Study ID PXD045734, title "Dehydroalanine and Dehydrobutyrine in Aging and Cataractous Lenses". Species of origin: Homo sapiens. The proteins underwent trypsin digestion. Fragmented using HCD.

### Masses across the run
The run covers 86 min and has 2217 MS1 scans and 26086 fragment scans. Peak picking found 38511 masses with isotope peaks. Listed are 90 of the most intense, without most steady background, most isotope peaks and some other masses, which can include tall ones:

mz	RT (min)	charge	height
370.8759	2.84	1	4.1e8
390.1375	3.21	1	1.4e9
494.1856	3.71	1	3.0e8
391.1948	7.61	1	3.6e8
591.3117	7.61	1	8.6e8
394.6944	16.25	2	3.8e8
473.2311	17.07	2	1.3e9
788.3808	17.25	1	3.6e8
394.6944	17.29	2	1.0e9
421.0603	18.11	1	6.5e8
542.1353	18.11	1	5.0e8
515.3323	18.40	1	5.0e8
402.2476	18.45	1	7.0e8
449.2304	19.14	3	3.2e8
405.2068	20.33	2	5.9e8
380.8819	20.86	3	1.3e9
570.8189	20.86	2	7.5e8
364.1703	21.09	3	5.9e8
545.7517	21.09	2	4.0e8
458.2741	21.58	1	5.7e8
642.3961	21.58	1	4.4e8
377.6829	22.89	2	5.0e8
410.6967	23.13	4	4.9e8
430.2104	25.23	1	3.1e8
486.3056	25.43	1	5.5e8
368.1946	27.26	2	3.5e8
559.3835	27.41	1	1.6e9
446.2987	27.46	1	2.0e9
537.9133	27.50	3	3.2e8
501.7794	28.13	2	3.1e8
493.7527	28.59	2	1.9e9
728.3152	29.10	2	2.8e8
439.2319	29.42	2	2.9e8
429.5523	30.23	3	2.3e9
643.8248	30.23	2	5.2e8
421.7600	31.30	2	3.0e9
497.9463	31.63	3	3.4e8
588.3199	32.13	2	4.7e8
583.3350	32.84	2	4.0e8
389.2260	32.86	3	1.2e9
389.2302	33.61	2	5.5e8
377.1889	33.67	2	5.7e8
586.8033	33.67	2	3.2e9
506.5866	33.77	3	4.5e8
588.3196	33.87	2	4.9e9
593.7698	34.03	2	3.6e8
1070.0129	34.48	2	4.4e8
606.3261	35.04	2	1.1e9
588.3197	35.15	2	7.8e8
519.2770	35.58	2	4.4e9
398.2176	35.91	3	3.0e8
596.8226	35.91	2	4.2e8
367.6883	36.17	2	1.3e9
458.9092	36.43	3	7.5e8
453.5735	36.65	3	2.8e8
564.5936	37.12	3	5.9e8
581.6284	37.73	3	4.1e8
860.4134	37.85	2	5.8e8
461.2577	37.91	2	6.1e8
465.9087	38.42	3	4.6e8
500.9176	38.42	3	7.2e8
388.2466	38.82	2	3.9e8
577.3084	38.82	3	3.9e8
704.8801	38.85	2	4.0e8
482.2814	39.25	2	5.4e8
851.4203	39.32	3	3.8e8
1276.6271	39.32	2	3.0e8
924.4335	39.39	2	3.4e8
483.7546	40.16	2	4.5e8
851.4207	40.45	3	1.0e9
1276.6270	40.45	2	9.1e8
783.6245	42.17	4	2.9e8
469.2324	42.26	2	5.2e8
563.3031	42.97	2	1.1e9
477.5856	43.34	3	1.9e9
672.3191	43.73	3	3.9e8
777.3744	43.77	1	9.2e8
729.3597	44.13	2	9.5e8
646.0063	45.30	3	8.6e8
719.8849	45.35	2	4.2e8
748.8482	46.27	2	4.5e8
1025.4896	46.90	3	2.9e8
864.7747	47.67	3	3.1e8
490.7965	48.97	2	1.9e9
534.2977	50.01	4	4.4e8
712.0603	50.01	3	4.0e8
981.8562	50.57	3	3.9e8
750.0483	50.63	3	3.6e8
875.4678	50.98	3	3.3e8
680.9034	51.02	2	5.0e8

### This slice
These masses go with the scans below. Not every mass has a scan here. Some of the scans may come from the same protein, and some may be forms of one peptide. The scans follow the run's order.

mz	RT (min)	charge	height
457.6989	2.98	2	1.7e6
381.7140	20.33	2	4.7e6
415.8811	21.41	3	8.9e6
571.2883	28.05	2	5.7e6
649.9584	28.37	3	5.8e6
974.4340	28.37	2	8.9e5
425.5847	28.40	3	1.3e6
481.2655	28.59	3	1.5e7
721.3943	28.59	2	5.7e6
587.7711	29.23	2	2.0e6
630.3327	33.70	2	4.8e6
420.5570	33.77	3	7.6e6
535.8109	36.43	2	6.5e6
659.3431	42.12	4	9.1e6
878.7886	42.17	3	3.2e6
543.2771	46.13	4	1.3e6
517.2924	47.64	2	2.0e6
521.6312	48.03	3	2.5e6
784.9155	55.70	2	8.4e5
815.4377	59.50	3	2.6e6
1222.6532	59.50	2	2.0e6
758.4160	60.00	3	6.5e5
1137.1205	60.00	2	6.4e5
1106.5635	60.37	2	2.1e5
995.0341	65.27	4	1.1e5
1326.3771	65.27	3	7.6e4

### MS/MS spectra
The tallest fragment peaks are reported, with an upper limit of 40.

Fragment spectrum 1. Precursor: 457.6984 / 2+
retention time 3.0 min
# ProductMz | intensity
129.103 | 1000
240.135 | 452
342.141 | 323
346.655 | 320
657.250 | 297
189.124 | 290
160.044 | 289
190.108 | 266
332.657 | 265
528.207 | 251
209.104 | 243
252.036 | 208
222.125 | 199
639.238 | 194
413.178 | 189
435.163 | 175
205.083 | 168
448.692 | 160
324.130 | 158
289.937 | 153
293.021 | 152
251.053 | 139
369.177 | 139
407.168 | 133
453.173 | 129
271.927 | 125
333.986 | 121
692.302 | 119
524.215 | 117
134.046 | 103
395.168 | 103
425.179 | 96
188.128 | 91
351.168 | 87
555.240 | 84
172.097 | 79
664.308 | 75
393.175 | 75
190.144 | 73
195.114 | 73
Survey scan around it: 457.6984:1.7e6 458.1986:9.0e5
Match: EKEDAHAD (99%)
From: Neuronal cell adhesion molecule (NRCAM, Q92823)
What each peak is: y1+ at 134.046, y2+ at 205.083, int. AH at 209.104, b2-H2O+ at 240.135, y3-H2O+ at 324.130, y3+ at 342.141, b6-H2O++ at 346.655, b3-H2O+ at 369.177, y7++ at 393.175, y4-H2O+ at 395.168, y4+ at 413.178, parent-H2O++ at 448.692, int. EDAH at 453.173, y5+ at 528.207, b5-H2O+ at 555.240, y6-H2O+ at 639.238, y6+ at 657.250, b6-H2O+ at 692.302

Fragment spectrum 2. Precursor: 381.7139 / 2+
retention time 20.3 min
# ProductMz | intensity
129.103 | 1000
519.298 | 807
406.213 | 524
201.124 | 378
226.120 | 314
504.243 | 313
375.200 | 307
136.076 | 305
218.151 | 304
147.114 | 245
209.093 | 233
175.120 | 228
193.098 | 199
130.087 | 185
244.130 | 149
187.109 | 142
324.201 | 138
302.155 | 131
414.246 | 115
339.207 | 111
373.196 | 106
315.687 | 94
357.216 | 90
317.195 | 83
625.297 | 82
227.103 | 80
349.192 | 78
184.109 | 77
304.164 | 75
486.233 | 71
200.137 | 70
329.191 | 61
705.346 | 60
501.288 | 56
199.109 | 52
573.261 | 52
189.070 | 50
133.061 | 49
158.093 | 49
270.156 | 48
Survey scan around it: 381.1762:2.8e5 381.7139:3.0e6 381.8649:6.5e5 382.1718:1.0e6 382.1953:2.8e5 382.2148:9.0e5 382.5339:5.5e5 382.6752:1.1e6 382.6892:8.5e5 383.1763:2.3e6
Match: N[Deamidated]KLGMAK (99%)
From: Neuronal cell adhesion molecule (NRCAM, Q92823)
What each peak is: y1-H2O+ at 129.103, y1-NH3+ at 130.087, y1+ at 147.114, int. GM at 189.070, b4-NH3++ at 199.109, y2-NH3+ at 201.124, y2+ at 218.151, b2-H2O+ at 226.120, b2-NH3+ at 227.103, b2+ at 244.130, int. LGM at 302.155, y6-NH3++ at 315.687, y6++ at 324.201, b3-H2O+ at 339.207, y3+ at 349.192, b3+ at 357.216, y4+ at 406.213, y5+ at 519.298

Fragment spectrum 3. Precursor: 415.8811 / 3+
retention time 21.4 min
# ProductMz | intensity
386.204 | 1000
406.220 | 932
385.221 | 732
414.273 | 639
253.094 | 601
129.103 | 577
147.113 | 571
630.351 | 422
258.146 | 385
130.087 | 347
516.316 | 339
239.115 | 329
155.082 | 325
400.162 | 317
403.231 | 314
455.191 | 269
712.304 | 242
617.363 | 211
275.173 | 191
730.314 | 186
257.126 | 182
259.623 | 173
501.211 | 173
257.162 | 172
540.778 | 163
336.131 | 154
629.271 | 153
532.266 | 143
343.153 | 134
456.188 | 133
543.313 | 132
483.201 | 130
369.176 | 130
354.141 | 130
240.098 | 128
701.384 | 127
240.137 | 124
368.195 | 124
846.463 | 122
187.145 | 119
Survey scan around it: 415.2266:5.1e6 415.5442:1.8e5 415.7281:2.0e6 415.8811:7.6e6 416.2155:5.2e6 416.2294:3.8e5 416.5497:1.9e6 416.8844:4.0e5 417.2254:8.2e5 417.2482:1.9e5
Match: FN[Deamidated]HTQTIQQK (95%)
From: Neuronal cell adhesion molecule (NRCAM, Q92823)
What each peak is: y1-H2O+ at 129.103, y1-NH3+ at 130.087, y1+ at 147.113, int. HT at 239.115, int. N[Deamidated]H at 253.094, int. QQ at 257.126, y2-H2O+ at 257.162, y2-NH3+ at 258.146, y2+ at 275.173, int. N[Deamidated]HT-H2O at 336.131, int. N[Deamidated]HT at 354.141, y3-H2O+ at 385.221, y3-NH3+ at 386.204, b3+ at 400.162, y3+ at 403.231, b4-H2O+ at 483.201, b4+ at 501.211, y4+ at 516.316, y9-H2O++ at 540.778, y5+ at 617.363, b5+ at 629.271, b6-H2O+ at 712.304, b6+ at 730.314, y7+ at 846.463

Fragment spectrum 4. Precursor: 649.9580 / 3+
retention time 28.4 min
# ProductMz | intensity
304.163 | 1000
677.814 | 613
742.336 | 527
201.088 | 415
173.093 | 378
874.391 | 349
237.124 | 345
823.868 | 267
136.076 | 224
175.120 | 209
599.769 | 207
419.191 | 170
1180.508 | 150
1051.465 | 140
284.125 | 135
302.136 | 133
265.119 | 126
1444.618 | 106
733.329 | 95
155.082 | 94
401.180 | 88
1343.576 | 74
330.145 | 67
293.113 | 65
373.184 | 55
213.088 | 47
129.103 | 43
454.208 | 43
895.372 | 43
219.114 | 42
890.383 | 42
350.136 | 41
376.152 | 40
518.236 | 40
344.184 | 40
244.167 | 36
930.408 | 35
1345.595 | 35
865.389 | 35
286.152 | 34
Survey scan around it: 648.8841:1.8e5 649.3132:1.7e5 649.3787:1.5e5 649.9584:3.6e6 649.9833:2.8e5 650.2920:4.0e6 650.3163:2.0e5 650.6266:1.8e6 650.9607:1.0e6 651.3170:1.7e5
Match: AETYEGVYQC[Carbamidomethyl]TARN[Deamidated]ER (99%)
From: Neuronal cell adhesion molecule (NRCAM, Q92823)
What each peak is: imm(Y) at 136.076, a2+ at 173.093, y1+ at 175.120, b2+ at 201.088, int. TY-CO at 237.124, int. TY at 265.119, b3-H2O+ at 284.125, y2-H2O+ at 286.152, int. YE at 293.113, b3+ at 302.136, y2+ at 304.163, int. YEG at 350.136, y3-H2O+ at 401.180, y3+ at 419.191, y7++ at 454.208, y8++ at 518.236, y9++ at 599.769, y11++ at 677.814, y12-H2O++ at 733.329, y12++ at 742.336, y13++ at 823.868, y14-H2O++ at 865.389, y14++ at 874.391, y7-NH3+ at 890.383, y15-NH3++ at 930.408

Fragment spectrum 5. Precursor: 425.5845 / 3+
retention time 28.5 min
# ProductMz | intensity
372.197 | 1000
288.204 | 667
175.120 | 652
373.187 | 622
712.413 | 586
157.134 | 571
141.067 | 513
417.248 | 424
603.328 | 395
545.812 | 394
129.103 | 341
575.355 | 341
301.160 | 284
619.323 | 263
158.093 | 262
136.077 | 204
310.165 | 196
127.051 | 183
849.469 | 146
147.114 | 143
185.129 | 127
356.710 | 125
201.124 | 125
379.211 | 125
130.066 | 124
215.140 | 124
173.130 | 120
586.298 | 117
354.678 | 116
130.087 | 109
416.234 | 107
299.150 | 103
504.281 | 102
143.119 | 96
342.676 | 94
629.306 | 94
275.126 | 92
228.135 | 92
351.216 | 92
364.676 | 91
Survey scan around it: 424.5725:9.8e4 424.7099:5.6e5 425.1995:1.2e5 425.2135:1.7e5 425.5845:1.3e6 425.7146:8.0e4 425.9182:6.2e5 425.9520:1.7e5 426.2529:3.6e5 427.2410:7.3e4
Match: ALGAIHHTISVR (90%)
From: Neuronal cell adhesion molecule (NRCAM, Q92823)
What each peak is: a2+ at 157.134, y1-NH3+ at 158.093, y1+ at 175.120, b2+ at 185.129, y6++ at 356.710, int. GAIH at 379.211, y7-H2O++ at 416.234, y10++ at 545.812, y5+ at 575.355, y6+ at 712.413, y7+ at 849.469

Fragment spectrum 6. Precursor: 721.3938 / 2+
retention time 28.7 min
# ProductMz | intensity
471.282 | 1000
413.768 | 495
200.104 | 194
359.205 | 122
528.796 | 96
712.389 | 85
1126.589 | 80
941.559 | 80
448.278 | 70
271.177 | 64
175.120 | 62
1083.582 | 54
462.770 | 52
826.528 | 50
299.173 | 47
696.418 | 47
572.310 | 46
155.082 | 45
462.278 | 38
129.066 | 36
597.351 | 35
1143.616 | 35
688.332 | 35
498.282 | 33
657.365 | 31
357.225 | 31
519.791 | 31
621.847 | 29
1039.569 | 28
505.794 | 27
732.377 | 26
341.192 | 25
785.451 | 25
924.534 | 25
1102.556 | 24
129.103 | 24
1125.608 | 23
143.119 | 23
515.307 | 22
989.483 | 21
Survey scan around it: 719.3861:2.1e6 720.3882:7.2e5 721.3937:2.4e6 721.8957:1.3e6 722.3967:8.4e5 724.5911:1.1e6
Match: GAAVSN[Deamidated]N[Deamidated]IVVRPSR (99%)
From: Neuronal cell adhesion molecule (NRCAM, Q92823)
What each peak is: b2+ at 129.066, y1+ at 175.120, b3+ at 200.104, a4+ at 271.177, b4+ at 299.173, y3-H2O+ at 341.192, y3+ at 359.205, y7++ at 413.768, y8-H2O++ at 462.278, y8-NH3++ at 462.770, y8++ at 471.282, y4-NH3+ at 498.282, y4+ at 515.307, y9-H2O++ at 519.791, y9++ at 528.796, y10++ at 572.310, y5-NH3+ at 597.351, y11++ at 621.847, y12++ at 657.365, y6-NH3+ at 696.418, parent-H2O++ at 712.389, y7+ at 826.528, y8-NH3+ at 924.534, y8+ at 941.559, b11+ at 1083.582, y10-H2O+ at 1125.608, y10-NH3+ at 1126.589, y10+ at 1143.616

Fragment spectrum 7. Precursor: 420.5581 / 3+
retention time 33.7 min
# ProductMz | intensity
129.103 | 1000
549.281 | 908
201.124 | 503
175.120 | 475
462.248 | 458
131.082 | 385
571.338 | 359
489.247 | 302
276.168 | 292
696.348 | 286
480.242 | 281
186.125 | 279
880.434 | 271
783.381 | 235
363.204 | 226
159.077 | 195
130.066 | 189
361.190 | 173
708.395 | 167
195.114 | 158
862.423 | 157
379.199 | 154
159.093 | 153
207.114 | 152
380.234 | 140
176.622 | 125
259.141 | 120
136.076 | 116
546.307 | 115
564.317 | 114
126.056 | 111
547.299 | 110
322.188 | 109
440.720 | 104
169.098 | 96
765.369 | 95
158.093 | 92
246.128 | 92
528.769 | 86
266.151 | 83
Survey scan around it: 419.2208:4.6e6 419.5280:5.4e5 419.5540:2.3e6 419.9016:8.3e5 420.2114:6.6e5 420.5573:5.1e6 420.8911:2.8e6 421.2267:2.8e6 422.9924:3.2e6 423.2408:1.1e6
Match: GKPPPSFSWTR (98%)
From: Neuronal cell adhesion molecule (NRCAM, Q92823)
What each peak is: y1-NH3+ at 158.093, imm(W) at 159.093, b2-NH3+ at 169.098, y1+ at 175.120, b2+ at 186.125, int. PP at 195.114, y2-NH3+ at 259.141, b3-NH3+ at 266.151, y2+ at 276.168, b4-NH3+ at 363.204, int. PPPS at 379.199, b4+ at 380.234, y7++ at 440.720, y3+ at 462.248, y8-H2O++ at 480.242, y8++ at 489.247, y9-H2O++ at 528.769, b6-H2O+ at 546.307, y4+ at 549.281, b6+ at 564.317, y5+ at 696.348, y6-H2O+ at 765.369, y6+ at 783.381, y7-H2O+ at 862.423, y7+ at 880.434

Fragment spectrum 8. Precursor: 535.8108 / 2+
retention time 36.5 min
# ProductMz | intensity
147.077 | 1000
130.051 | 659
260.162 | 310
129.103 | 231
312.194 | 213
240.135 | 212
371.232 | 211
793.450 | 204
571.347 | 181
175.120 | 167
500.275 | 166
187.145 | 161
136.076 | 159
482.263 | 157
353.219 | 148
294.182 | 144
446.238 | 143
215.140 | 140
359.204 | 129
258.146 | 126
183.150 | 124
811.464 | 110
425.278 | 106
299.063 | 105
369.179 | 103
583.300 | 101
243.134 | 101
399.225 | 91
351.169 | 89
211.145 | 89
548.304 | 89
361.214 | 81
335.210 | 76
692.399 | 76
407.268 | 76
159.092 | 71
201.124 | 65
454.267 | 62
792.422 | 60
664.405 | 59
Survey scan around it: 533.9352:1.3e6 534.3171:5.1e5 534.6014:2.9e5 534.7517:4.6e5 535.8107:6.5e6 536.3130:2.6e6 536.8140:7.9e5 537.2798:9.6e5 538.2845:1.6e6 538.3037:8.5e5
Match: EKLEPITLQ (99%)
From: Neuronal cell adhesion molecule (NRCAM, Q92823)
What each peak is: y1-NH3+ at 130.051, y1+ at 147.077, int. PI-CO at 183.150, int. IT-CO at 187.145, int. PI at 211.145, int. IT at 215.140, b2-H2O+ at 240.135, y2-NH3+ at 243.134, b2+ at 258.146, y2+ at 260.162, int. PIT-H2O at 294.182, int. PIT at 312.194, b3-H2O+ at 353.219, y3+ at 361.214, b3+ at 371.232, int. PITL at 425.278, b8-NH3++ at 454.267, b4-H2O+ at 482.263, b4+ at 500.275, y5+ at 571.347, b6-H2O+ at 692.399, b7-H2O+ at 793.450, b7+ at 811.464

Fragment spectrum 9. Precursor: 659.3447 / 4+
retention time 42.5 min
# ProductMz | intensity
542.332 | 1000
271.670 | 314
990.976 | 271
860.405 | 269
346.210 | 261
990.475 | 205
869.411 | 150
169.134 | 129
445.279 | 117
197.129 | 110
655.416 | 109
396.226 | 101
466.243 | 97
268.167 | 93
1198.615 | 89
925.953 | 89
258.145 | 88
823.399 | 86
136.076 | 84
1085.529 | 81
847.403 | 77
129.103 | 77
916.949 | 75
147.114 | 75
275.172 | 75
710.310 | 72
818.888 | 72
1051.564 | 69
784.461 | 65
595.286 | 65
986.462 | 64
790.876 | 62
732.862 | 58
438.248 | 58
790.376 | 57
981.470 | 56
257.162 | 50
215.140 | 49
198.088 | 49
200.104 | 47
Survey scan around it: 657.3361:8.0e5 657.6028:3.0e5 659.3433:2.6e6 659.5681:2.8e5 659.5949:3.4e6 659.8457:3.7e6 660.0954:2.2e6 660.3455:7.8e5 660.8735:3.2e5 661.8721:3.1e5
Match: GSALHEDIYVLHEN[Deamidated]GTLEIPVAQK (98%)
From: Neuronal cell adhesion molecule (NRCAM, Q92823)
What each peak is: y1-H2O+ at 129.103, imm(Y) at 136.076, y1+ at 147.114, int. PV-CO at 169.134, int. PV at 197.129, b3-H2O+ at 198.088, int. AQ at 200.104, int. TL at 215.140, y2-H2O+ at 257.162, y2-NH3+ at 258.145, int. PVA at 268.167, y5++ at 271.670, y2+ at 275.172, y3+ at 346.210, int. PVAQ at 396.226, a5+ at 438.248, y4+ at 445.279, b5+ at 466.243, y5+ at 542.332, b6+ at 595.286, y6+ at 655.416, b7+ at 710.310, b13++ at 732.862, y7+ at 784.461, b14++ at 790.376, b14++ 13C at 790.876, b15++ at 818.888, b8+ at 823.399, b16-H2O++ at 860.405, b16++ at 869.411, b17-H2O++ at 916.949, b17++ at 925.953, b18-H2O++ at 981.470, b9+ at 986.462, b18++ at 990.475, b18++ 13C at 990.976, b10+ at 1085.529, b11+ at 1198.615

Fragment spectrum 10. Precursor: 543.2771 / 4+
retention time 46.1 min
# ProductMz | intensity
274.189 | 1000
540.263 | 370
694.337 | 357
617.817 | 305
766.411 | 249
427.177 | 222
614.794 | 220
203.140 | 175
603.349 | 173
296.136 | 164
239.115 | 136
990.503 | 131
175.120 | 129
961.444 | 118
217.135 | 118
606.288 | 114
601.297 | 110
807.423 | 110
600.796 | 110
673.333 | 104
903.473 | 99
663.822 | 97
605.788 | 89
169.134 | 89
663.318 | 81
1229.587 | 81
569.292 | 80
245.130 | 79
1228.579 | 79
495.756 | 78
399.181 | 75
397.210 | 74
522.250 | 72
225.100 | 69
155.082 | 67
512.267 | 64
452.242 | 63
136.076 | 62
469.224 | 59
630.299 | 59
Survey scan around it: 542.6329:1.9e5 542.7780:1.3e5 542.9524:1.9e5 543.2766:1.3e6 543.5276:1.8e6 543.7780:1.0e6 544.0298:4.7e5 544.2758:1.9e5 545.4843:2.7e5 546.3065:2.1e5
Match: THGMLPGLEPFSHYTLN[Deamidated]VR (99%)
From: Neuronal cell adhesion molecule (NRCAM, Q92823)
What each peak is: imm(Y) at 136.076, int. PG at 155.082, y1+ at 175.120, int. PF-CO at 217.135, int. SH at 225.100, b2+ at 239.115, int. PF at 245.130, y2+ at 274.189, b3+ at 296.136, int. PGLE at 397.210, a4+ at 399.181, b4+ at 427.177, y7++ at 452.242, int. PFSH at 469.224, y8++ at 495.756, a5+ at 512.267, b5-H2O+ at 522.250, b5+ at 540.263, y9++ at 569.292, y5+ at 603.349, y10++ at 617.817, y11-H2O++ at 673.333, b7+ at 694.337, y6+ at 766.411, b8+ at 807.423, y7+ at 903.473, y8+ at 990.503

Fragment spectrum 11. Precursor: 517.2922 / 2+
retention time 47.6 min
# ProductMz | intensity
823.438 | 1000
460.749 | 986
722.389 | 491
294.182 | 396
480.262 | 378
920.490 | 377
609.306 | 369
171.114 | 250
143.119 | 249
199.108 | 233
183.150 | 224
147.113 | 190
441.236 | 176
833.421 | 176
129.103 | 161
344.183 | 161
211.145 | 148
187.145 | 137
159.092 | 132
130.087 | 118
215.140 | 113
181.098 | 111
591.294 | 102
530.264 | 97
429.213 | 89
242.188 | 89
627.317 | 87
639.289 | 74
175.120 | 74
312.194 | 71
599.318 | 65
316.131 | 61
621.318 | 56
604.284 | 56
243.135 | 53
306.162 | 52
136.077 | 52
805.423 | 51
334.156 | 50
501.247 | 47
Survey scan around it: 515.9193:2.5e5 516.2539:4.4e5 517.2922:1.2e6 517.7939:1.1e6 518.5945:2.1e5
Match: LPTIEWFK (99%)
From: Neuronal cell adhesion molecule (NRCAM, Q92823)
What each peak is: y1-H2O+ at 129.103, y1-NH3+ at 130.087, y1+ at 147.113, imm(W) at 159.092, int. PT-CO at 171.114, int. PT-H2O at 181.098, a2+ at 183.150, int. TI-CO at 187.145, int. PT at 199.108, b2+ at 211.145, int. TI at 215.140, int. IE at 243.135, y2+ at 294.182, int. WF-CO at 306.162, b3+ at 312.194, int. EW at 316.131, int. WF at 334.156, int. TIE at 344.183, int. IEW at 429.213, int. PTIE at 441.236, y7++ at 460.749, y3+ at 480.262, int. TIEW at 530.264, y4-H2O+ at 591.294, y4+ at 609.306, int. PTIEW at 627.317, y5+ at 722.389, y6-H2O+ at 805.423, y6+ at 823.438, y7+ at 920.490

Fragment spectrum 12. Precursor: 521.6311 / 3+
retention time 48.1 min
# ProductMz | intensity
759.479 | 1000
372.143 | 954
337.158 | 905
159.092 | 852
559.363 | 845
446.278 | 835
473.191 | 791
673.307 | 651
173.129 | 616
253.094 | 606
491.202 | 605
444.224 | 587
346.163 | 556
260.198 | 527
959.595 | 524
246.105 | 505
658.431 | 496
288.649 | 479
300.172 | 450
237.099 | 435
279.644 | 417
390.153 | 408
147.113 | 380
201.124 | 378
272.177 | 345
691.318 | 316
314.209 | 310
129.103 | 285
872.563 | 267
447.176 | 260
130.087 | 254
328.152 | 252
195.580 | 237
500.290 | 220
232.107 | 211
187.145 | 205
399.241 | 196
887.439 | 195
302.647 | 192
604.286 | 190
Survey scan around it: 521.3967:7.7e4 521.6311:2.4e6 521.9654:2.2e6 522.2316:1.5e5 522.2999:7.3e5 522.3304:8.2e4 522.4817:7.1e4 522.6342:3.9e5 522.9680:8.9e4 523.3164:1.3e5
Match: HDHTLSLTVLWLK (99%)
From: Neuronal cell adhesion molecule (NRCAM, Q92823)
What each peak is: y1-H2O+ at 129.103, y1-NH3+ at 130.087, y1+ at 147.113, imm(W) at 159.092, int. LS-CO at 173.129, b3++ at 195.580, int. LS at 201.124, b4-H2O++ at 237.099, b4++ at 246.105, b2+ at 253.094, y2+ at 260.198, int. LW-CO at 272.177, int. LW at 300.172, b5++ at 302.647, int. LSL at 314.209, b6-H2O++ at 337.158, b6++ at 346.163, b3-H2O+ at 372.143, b3+ at 390.153, int. VLW at 399.241, b8-H2O++ at 444.224, y3+ at 446.278, b4-H2O+ at 473.191, b4+ at 491.202, int. TVLW at 500.290, y4+ at 559.363, b5+ at 604.286, y5+ at 658.431, b6-H2O+ at 673.307, b6+ at 691.318, y6+ at 759.479, y7+ at 872.563, b8-H2O+ at 887.439, y8+ at 959.595

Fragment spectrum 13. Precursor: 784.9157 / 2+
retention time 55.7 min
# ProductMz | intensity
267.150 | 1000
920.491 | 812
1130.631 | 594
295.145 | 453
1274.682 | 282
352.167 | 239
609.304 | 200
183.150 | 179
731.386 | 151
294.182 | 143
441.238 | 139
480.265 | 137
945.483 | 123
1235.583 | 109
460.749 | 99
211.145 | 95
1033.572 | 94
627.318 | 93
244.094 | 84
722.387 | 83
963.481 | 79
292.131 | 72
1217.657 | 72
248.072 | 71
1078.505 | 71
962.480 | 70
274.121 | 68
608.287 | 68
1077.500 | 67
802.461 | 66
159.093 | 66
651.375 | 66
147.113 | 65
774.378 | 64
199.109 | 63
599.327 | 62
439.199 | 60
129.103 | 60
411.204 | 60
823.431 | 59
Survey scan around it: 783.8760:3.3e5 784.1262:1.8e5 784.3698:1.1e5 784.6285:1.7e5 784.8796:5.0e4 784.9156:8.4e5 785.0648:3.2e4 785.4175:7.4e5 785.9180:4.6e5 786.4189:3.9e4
Against scan 11, the neutral mass is about 535.25 Da heavier. Recurring here: scan 11's y1+, y2+, y3+, y4+, y5+, y6+, y7+ and y7++.
Match: FFGSPLPTIEWFK (99%)
From: Neuronal cell adhesion molecule (NRCAM, Q92823)
What each peak is: y1-H2O+ at 129.103, y1+ at 147.113, imm(W) at 159.093, int. PL-CO at 183.150, int. PT at 199.109, int. PL at 211.145, a2+ at 267.150, int. FGS-H2O at 274.121, int. FGS at 292.131, y2+ at 294.182, b2+ at 295.145, b3+ at 352.167, a4+ at 411.204, b4+ at 439.199, int. PTIE at 441.238, y7++ at 460.749, y3+ at 480.265, y4+ at 609.304, int. PTIEW at 627.318, int. PLPTIE at 651.375, y5+ at 722.387, y6+ at 823.431, y7+ at 920.491, y8+ at 1033.572, y9+ at 1130.631, y10+ at 1217.657, y11+ at 1274.682

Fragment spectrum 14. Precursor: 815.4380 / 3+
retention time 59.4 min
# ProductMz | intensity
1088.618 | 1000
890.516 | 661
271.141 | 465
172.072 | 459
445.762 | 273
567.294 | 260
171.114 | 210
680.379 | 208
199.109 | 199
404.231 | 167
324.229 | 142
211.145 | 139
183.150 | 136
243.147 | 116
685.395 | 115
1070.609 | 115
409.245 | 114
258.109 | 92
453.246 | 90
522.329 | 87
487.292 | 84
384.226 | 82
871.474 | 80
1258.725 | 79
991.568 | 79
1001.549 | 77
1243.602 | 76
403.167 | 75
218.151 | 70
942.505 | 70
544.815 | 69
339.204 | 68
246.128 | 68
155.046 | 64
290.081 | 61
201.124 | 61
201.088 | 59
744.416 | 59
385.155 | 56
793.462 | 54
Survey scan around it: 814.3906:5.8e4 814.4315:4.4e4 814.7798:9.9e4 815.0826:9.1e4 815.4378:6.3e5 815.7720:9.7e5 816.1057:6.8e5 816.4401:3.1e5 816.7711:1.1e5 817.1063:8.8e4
Match: GNVLSLEC[Carbamidomethyl]IAEGLPTPIIYWAK (99%)
From: Neuronal cell adhesion molecule (NRCAM, Q92823)
What each peak is: b2-NH3+ at 155.046, int. GL at 171.114, b2+ at 172.072, int. LP-CO at 183.150, int. PT at 199.109, int. AE at 201.088, y2-NH3+ at 201.124, int. LP at 211.145, y2+ at 218.151, a3+ at 243.147, int. AEG at 258.109, b3+ at 271.141, int. EC[Carbamidomethyl] at 290.081, int. PII at 324.229, b4+ at 384.226, int. LEC[Carbamidomethyl]-H2O at 385.155, int. LEC[Carbamidomethyl] at 403.167, y3+ at 404.231, int. LPTP at 409.245, y7++ at 445.762, b5-H2O+ at 453.246, int. PIIY at 487.292, int. PTPII at 522.329, y9++ at 544.815, y4+ at 567.294, y5+ at 680.379, int. PTPIIY at 685.395, int. PIIYWA at 744.416, y6+ at 793.462, y7+ at 890.516, y8+ at 991.568, y9-H2O+ at 1070.609, y9+ at 1088.618, b12+ at 1243.602, y11+ at 1258.725

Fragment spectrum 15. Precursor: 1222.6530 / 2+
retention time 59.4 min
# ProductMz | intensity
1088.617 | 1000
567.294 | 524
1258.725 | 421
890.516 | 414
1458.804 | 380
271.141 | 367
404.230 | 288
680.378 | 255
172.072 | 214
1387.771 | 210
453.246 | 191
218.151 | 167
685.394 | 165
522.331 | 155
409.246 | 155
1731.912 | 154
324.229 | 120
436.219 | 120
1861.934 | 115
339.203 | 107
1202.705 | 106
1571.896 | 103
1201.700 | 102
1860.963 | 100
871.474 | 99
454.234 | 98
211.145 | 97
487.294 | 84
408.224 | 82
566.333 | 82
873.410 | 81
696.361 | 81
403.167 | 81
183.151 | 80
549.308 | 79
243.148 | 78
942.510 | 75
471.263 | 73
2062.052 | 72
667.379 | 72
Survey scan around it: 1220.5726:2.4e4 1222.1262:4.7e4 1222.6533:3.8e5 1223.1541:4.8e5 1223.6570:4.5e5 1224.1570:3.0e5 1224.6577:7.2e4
The same neutral mass as scan 14, at another charge and at about the same time. The peaks in common include that scan's b3+, y2+, y3+, y4+, y5+, y7+, y9+ and y11+.
Match: GNVLSLEC[Carbamidomethyl]IAEGLPTPIIYWAK (99%)
From: Neuronal cell adhesion molecule (NRCAM, Q92823)
What each peak is: b2+ at 172.072, int. LP-CO at 183.151, int. LP at 211.145, y2+ at 218.151, a3+ at 243.148, b3+ at 271.141, int. PII at 324.229, int. LEC[Carbamidomethyl] at 403.167, y3+ at 404.230, int. LPTP at 409.246, b5-H2O+ at 453.246, b5-NH3+ at 454.234, b5+ at 471.263, int. PIIY at 487.294, int. PTPII at 522.331, b6-H2O+ at 566.333, y4+ at 567.294, y5+ at 680.378, int. PTPIIY at 685.394, b7-NH3+ at 696.361, b8+ at 873.410, y7+ at 890.516, y9+ at 1088.617, y10+ at 1201.700, y10+ 13C at 1202.705, y11+ at 1258.725, y12+ at 1387.771, y13+ at 1458.804, y14+ at 1571.896, y15+ at 1731.912, y16+ at 1860.963

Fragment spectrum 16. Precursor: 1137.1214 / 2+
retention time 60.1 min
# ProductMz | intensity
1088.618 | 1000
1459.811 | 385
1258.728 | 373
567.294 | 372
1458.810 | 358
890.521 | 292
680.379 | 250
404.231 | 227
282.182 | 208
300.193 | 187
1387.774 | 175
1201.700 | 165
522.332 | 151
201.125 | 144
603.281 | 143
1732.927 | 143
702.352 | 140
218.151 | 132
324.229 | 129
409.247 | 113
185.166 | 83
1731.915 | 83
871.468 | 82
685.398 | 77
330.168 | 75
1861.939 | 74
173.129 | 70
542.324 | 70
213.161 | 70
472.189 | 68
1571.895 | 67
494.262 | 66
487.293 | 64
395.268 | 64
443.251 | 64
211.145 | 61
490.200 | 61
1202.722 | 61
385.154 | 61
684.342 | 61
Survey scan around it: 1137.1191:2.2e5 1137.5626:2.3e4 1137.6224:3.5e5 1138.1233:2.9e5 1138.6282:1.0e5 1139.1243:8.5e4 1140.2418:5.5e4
Against scan 15, this peptide measures about 171.06 Da lighter. Recurring here: that scan's y7+, y9+, y10+, y11+, y12+, y13+, y14+ and y15+. Shifted by that mass: that scan's b5+ to 300.193 (b3+ here), b8+ to 702.352 (b6+ here).
Match: VLSLEC[Carbamidomethyl]IAEGLPTPIIYWAK (99%)
From: Neuronal cell adhesion molecule (NRCAM, Q92823)
What each peak is: a2+ at 185.166, y2-NH3+ at 201.125, int. LP at 211.145, b2+ at 213.161, y2+ at 218.151, b3-H2O+ at 282.182, b3+ at 300.193, int. PII at 324.229, int. SLE at 330.168, b4-H2O+ at 395.268, y3+ at 404.231, int. LPTP at 409.247, int. LSLE at 443.251, int. PIIY at 487.293, int. SLEC[Carbamidomethyl] at 490.200, int. PTPII at 522.332, b5+ at 542.324, y4+ at 567.294, y5+ at 680.379, b6-H2O+ at 684.342, int. PTPIIY at 685.398, b6+ at 702.352, y7+ at 890.521, y9+ at 1088.618, y10+ at 1201.700, y11+ at 1258.728, y12+ at 1387.774, y13+ at 1458.810, y13+ 13C at 1459.811, y14+ at 1571.895, y15+ at 1731.915, y15+ 13C at 1732.927

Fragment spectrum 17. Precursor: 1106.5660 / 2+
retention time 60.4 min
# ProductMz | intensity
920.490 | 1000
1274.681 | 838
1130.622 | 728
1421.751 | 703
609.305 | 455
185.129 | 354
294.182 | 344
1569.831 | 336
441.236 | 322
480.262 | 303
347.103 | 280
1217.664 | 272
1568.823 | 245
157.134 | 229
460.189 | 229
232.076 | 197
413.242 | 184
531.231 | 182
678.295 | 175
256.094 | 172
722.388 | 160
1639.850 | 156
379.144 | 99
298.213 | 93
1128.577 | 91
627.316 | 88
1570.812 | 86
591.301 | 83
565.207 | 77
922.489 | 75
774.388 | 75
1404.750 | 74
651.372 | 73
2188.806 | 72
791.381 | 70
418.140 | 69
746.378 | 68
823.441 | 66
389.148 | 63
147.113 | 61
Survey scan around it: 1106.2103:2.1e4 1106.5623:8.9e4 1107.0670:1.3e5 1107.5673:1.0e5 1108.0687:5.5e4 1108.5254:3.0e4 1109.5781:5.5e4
Relative to scan 13, the neutral mass is about 643.30 Da heavier. The peaks in common include that scan's y3+, y4+, y5+, y6+, y7+, y9+, y10+ and y11+.
Match: ALLDC[Carbamidomethyl]AFFGSPLPTIEWFK (99%)
From: Neuronal cell adhesion molecule (NRCAM, Q92823)
What each peak is: y1+ at 147.113, a2+ at 157.134, b2+ at 185.129, int. C[Carbamidomethyl]A at 232.076, y2+ at 294.182, b3+ at 298.213, int. DC[Carbamidomethyl]A at 347.103, int. C[Carbamidomethyl]AF at 379.144, int. LDC[Carbamidomethyl] at 389.148, b4+ at 413.242, int. PTIE at 441.236, int. LDC[Carbamidomethyl]A at 460.189, y3+ at 480.262, y4-H2O+ at 591.301, y4+ at 609.305, int. PTIEW at 627.316, int. PLPTIE at 651.372, y5+ at 722.388, int. PTIEWF at 774.388, b7+ at 791.381, y6+ at 823.441, y7+ at 920.490, y9+ at 1130.622, y10+ at 1217.664, y11+ at 1274.681, y12+ at 1421.751, y13+ at 1568.823, y13+ 13C at 1569.831, y14+ at 1639.850

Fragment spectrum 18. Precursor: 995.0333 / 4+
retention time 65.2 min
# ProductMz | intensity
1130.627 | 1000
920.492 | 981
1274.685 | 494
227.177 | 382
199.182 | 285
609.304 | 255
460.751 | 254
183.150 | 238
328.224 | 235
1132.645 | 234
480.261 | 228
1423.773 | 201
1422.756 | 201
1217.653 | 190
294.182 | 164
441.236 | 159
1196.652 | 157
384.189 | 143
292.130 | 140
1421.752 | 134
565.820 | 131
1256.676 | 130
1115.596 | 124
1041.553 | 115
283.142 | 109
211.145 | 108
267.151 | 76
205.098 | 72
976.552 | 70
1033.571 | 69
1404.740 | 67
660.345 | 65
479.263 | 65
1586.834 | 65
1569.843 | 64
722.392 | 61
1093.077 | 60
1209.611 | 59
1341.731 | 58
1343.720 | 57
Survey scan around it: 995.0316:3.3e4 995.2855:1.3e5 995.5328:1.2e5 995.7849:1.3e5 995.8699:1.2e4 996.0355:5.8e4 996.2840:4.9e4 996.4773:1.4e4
Against scan 17, this peptide measures about 1764.99 Da heavier. The peaks in common include that scan's y3+, y4+, y5+, y7+, y9+, y10+, y11+ and y12+.
Match: ILTPANTLYQVIANRPALLDC[Carbamidomethyl]AFFGSPLPTIEWFK (90%)
From: Neuronal cell adhesion molecule (NRCAM, Q92823)
What each peak is: int. PL-CO at 183.150, a2+ at 199.182, int. FG at 205.098, int. PL at 211.145, b2+ at 227.177, int. PAN at 283.142, int. YQ at 292.130, y2+ at 294.182, b3+ at 328.224, int. TPAN at 384.189, int. PTIE at 441.236, y7++ at 460.751, y3+ at 480.261, y9++ at 565.820, y4+ at 609.304, y5+ at 722.392, y7+ at 920.492, y8+ at 1033.571, b10+ at 1115.596, y9+ at 1130.627, y10+ at 1217.653, y11-H2O+ at 1256.676, y11+ at 1274.685, b24-NH3++ at 1343.720, y12-NH3+ at 1404.740, y12+ at 1421.752, y25-H2O++ at 1422.756

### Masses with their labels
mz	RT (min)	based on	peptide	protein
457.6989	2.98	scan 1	EKEDAHAD	NRCAM
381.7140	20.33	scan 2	N[Deamidated]KLGMAK	NRCAM
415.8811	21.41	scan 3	FN[Deamidated]HTQTIQQK	NRCAM
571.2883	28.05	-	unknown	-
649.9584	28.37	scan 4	AETYEGVYQC[Carbamidomethyl]TARN[Deamidated]ER	NRCAM
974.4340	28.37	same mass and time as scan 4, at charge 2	AETYEGVYQC[Carbamidomethyl]TARN[Deamidated]ER	NRCAM
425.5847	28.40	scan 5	ALGAIHHTISVR	NRCAM
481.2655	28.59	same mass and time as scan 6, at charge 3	GAAVSN[Deamidated]N[Deamidated]IVVRPSR	NRCAM
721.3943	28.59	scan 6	GAAVSN[Deamidated]N[Deamidated]IVVRPSR	NRCAM
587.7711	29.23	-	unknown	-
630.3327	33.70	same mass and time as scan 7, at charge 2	GKPPPSFSWTR	NRCAM
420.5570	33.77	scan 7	GKPPPSFSWTR	NRCAM
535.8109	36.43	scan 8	EKLEPITLQ	NRCAM
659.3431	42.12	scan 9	GSALHEDIYVLHEN[Deamidated]GTLEIPVAQK	NRCAM
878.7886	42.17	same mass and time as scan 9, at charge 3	GSALHEDIYVLHEN[Deamidated]GTLEIPVAQK	NRCAM
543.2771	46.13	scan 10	THGMLPGLEPFSHYTLN[Deamidated]VR	NRCAM
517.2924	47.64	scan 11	LPTIEWFK	NRCAM
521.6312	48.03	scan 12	HDHTLSLTVLWLK	NRCAM
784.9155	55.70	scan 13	FFGSPLPTIEWFK	NRCAM
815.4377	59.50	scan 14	GNVLSLEC[Carbamidomethyl]IAEGLPTPIIYWAK	NRCAM
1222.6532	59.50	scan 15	GNVLSLEC[Carbamidomethyl]IAEGLPTPIIYWAK	NRCAM
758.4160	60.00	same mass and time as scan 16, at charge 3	VLSLEC[Carbamidomethyl]IAEGLPTPIIYWAK	NRCAM
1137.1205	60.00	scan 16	VLSLEC[Carbamidomethyl]IAEGLPTPIIYWAK	NRCAM
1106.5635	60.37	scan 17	ALLDC[Carbamidomethyl]AFFGSPLPTIEWFK	NRCAM
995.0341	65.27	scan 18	ILTPANTLYQVIANRPALLDC[Carbamidomethyl]AFFGSPLPTIEWFK	NRCAM
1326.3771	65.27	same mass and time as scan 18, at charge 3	ILTPANTLYQVIANRPALLDC[Carbamidomethyl]AFFGSPLPTIEWFK	NRCAM

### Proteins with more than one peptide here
- Scans 1, 2, 3, 4, 5, 6, 7, 8, 9, 10, 11, 12, 13, 14, 15, 16, 17 and 18: 17 peptides of Neuronal cell adhesion molecule (NRCAM, Q92823). These scans cover residues 72-82, 114-143, 150-158, 222-231, 285-306, 345-356, 456-490, 494-517, 529-535, 571-583, 911-929 and 1202-1209 of its 1304 residues.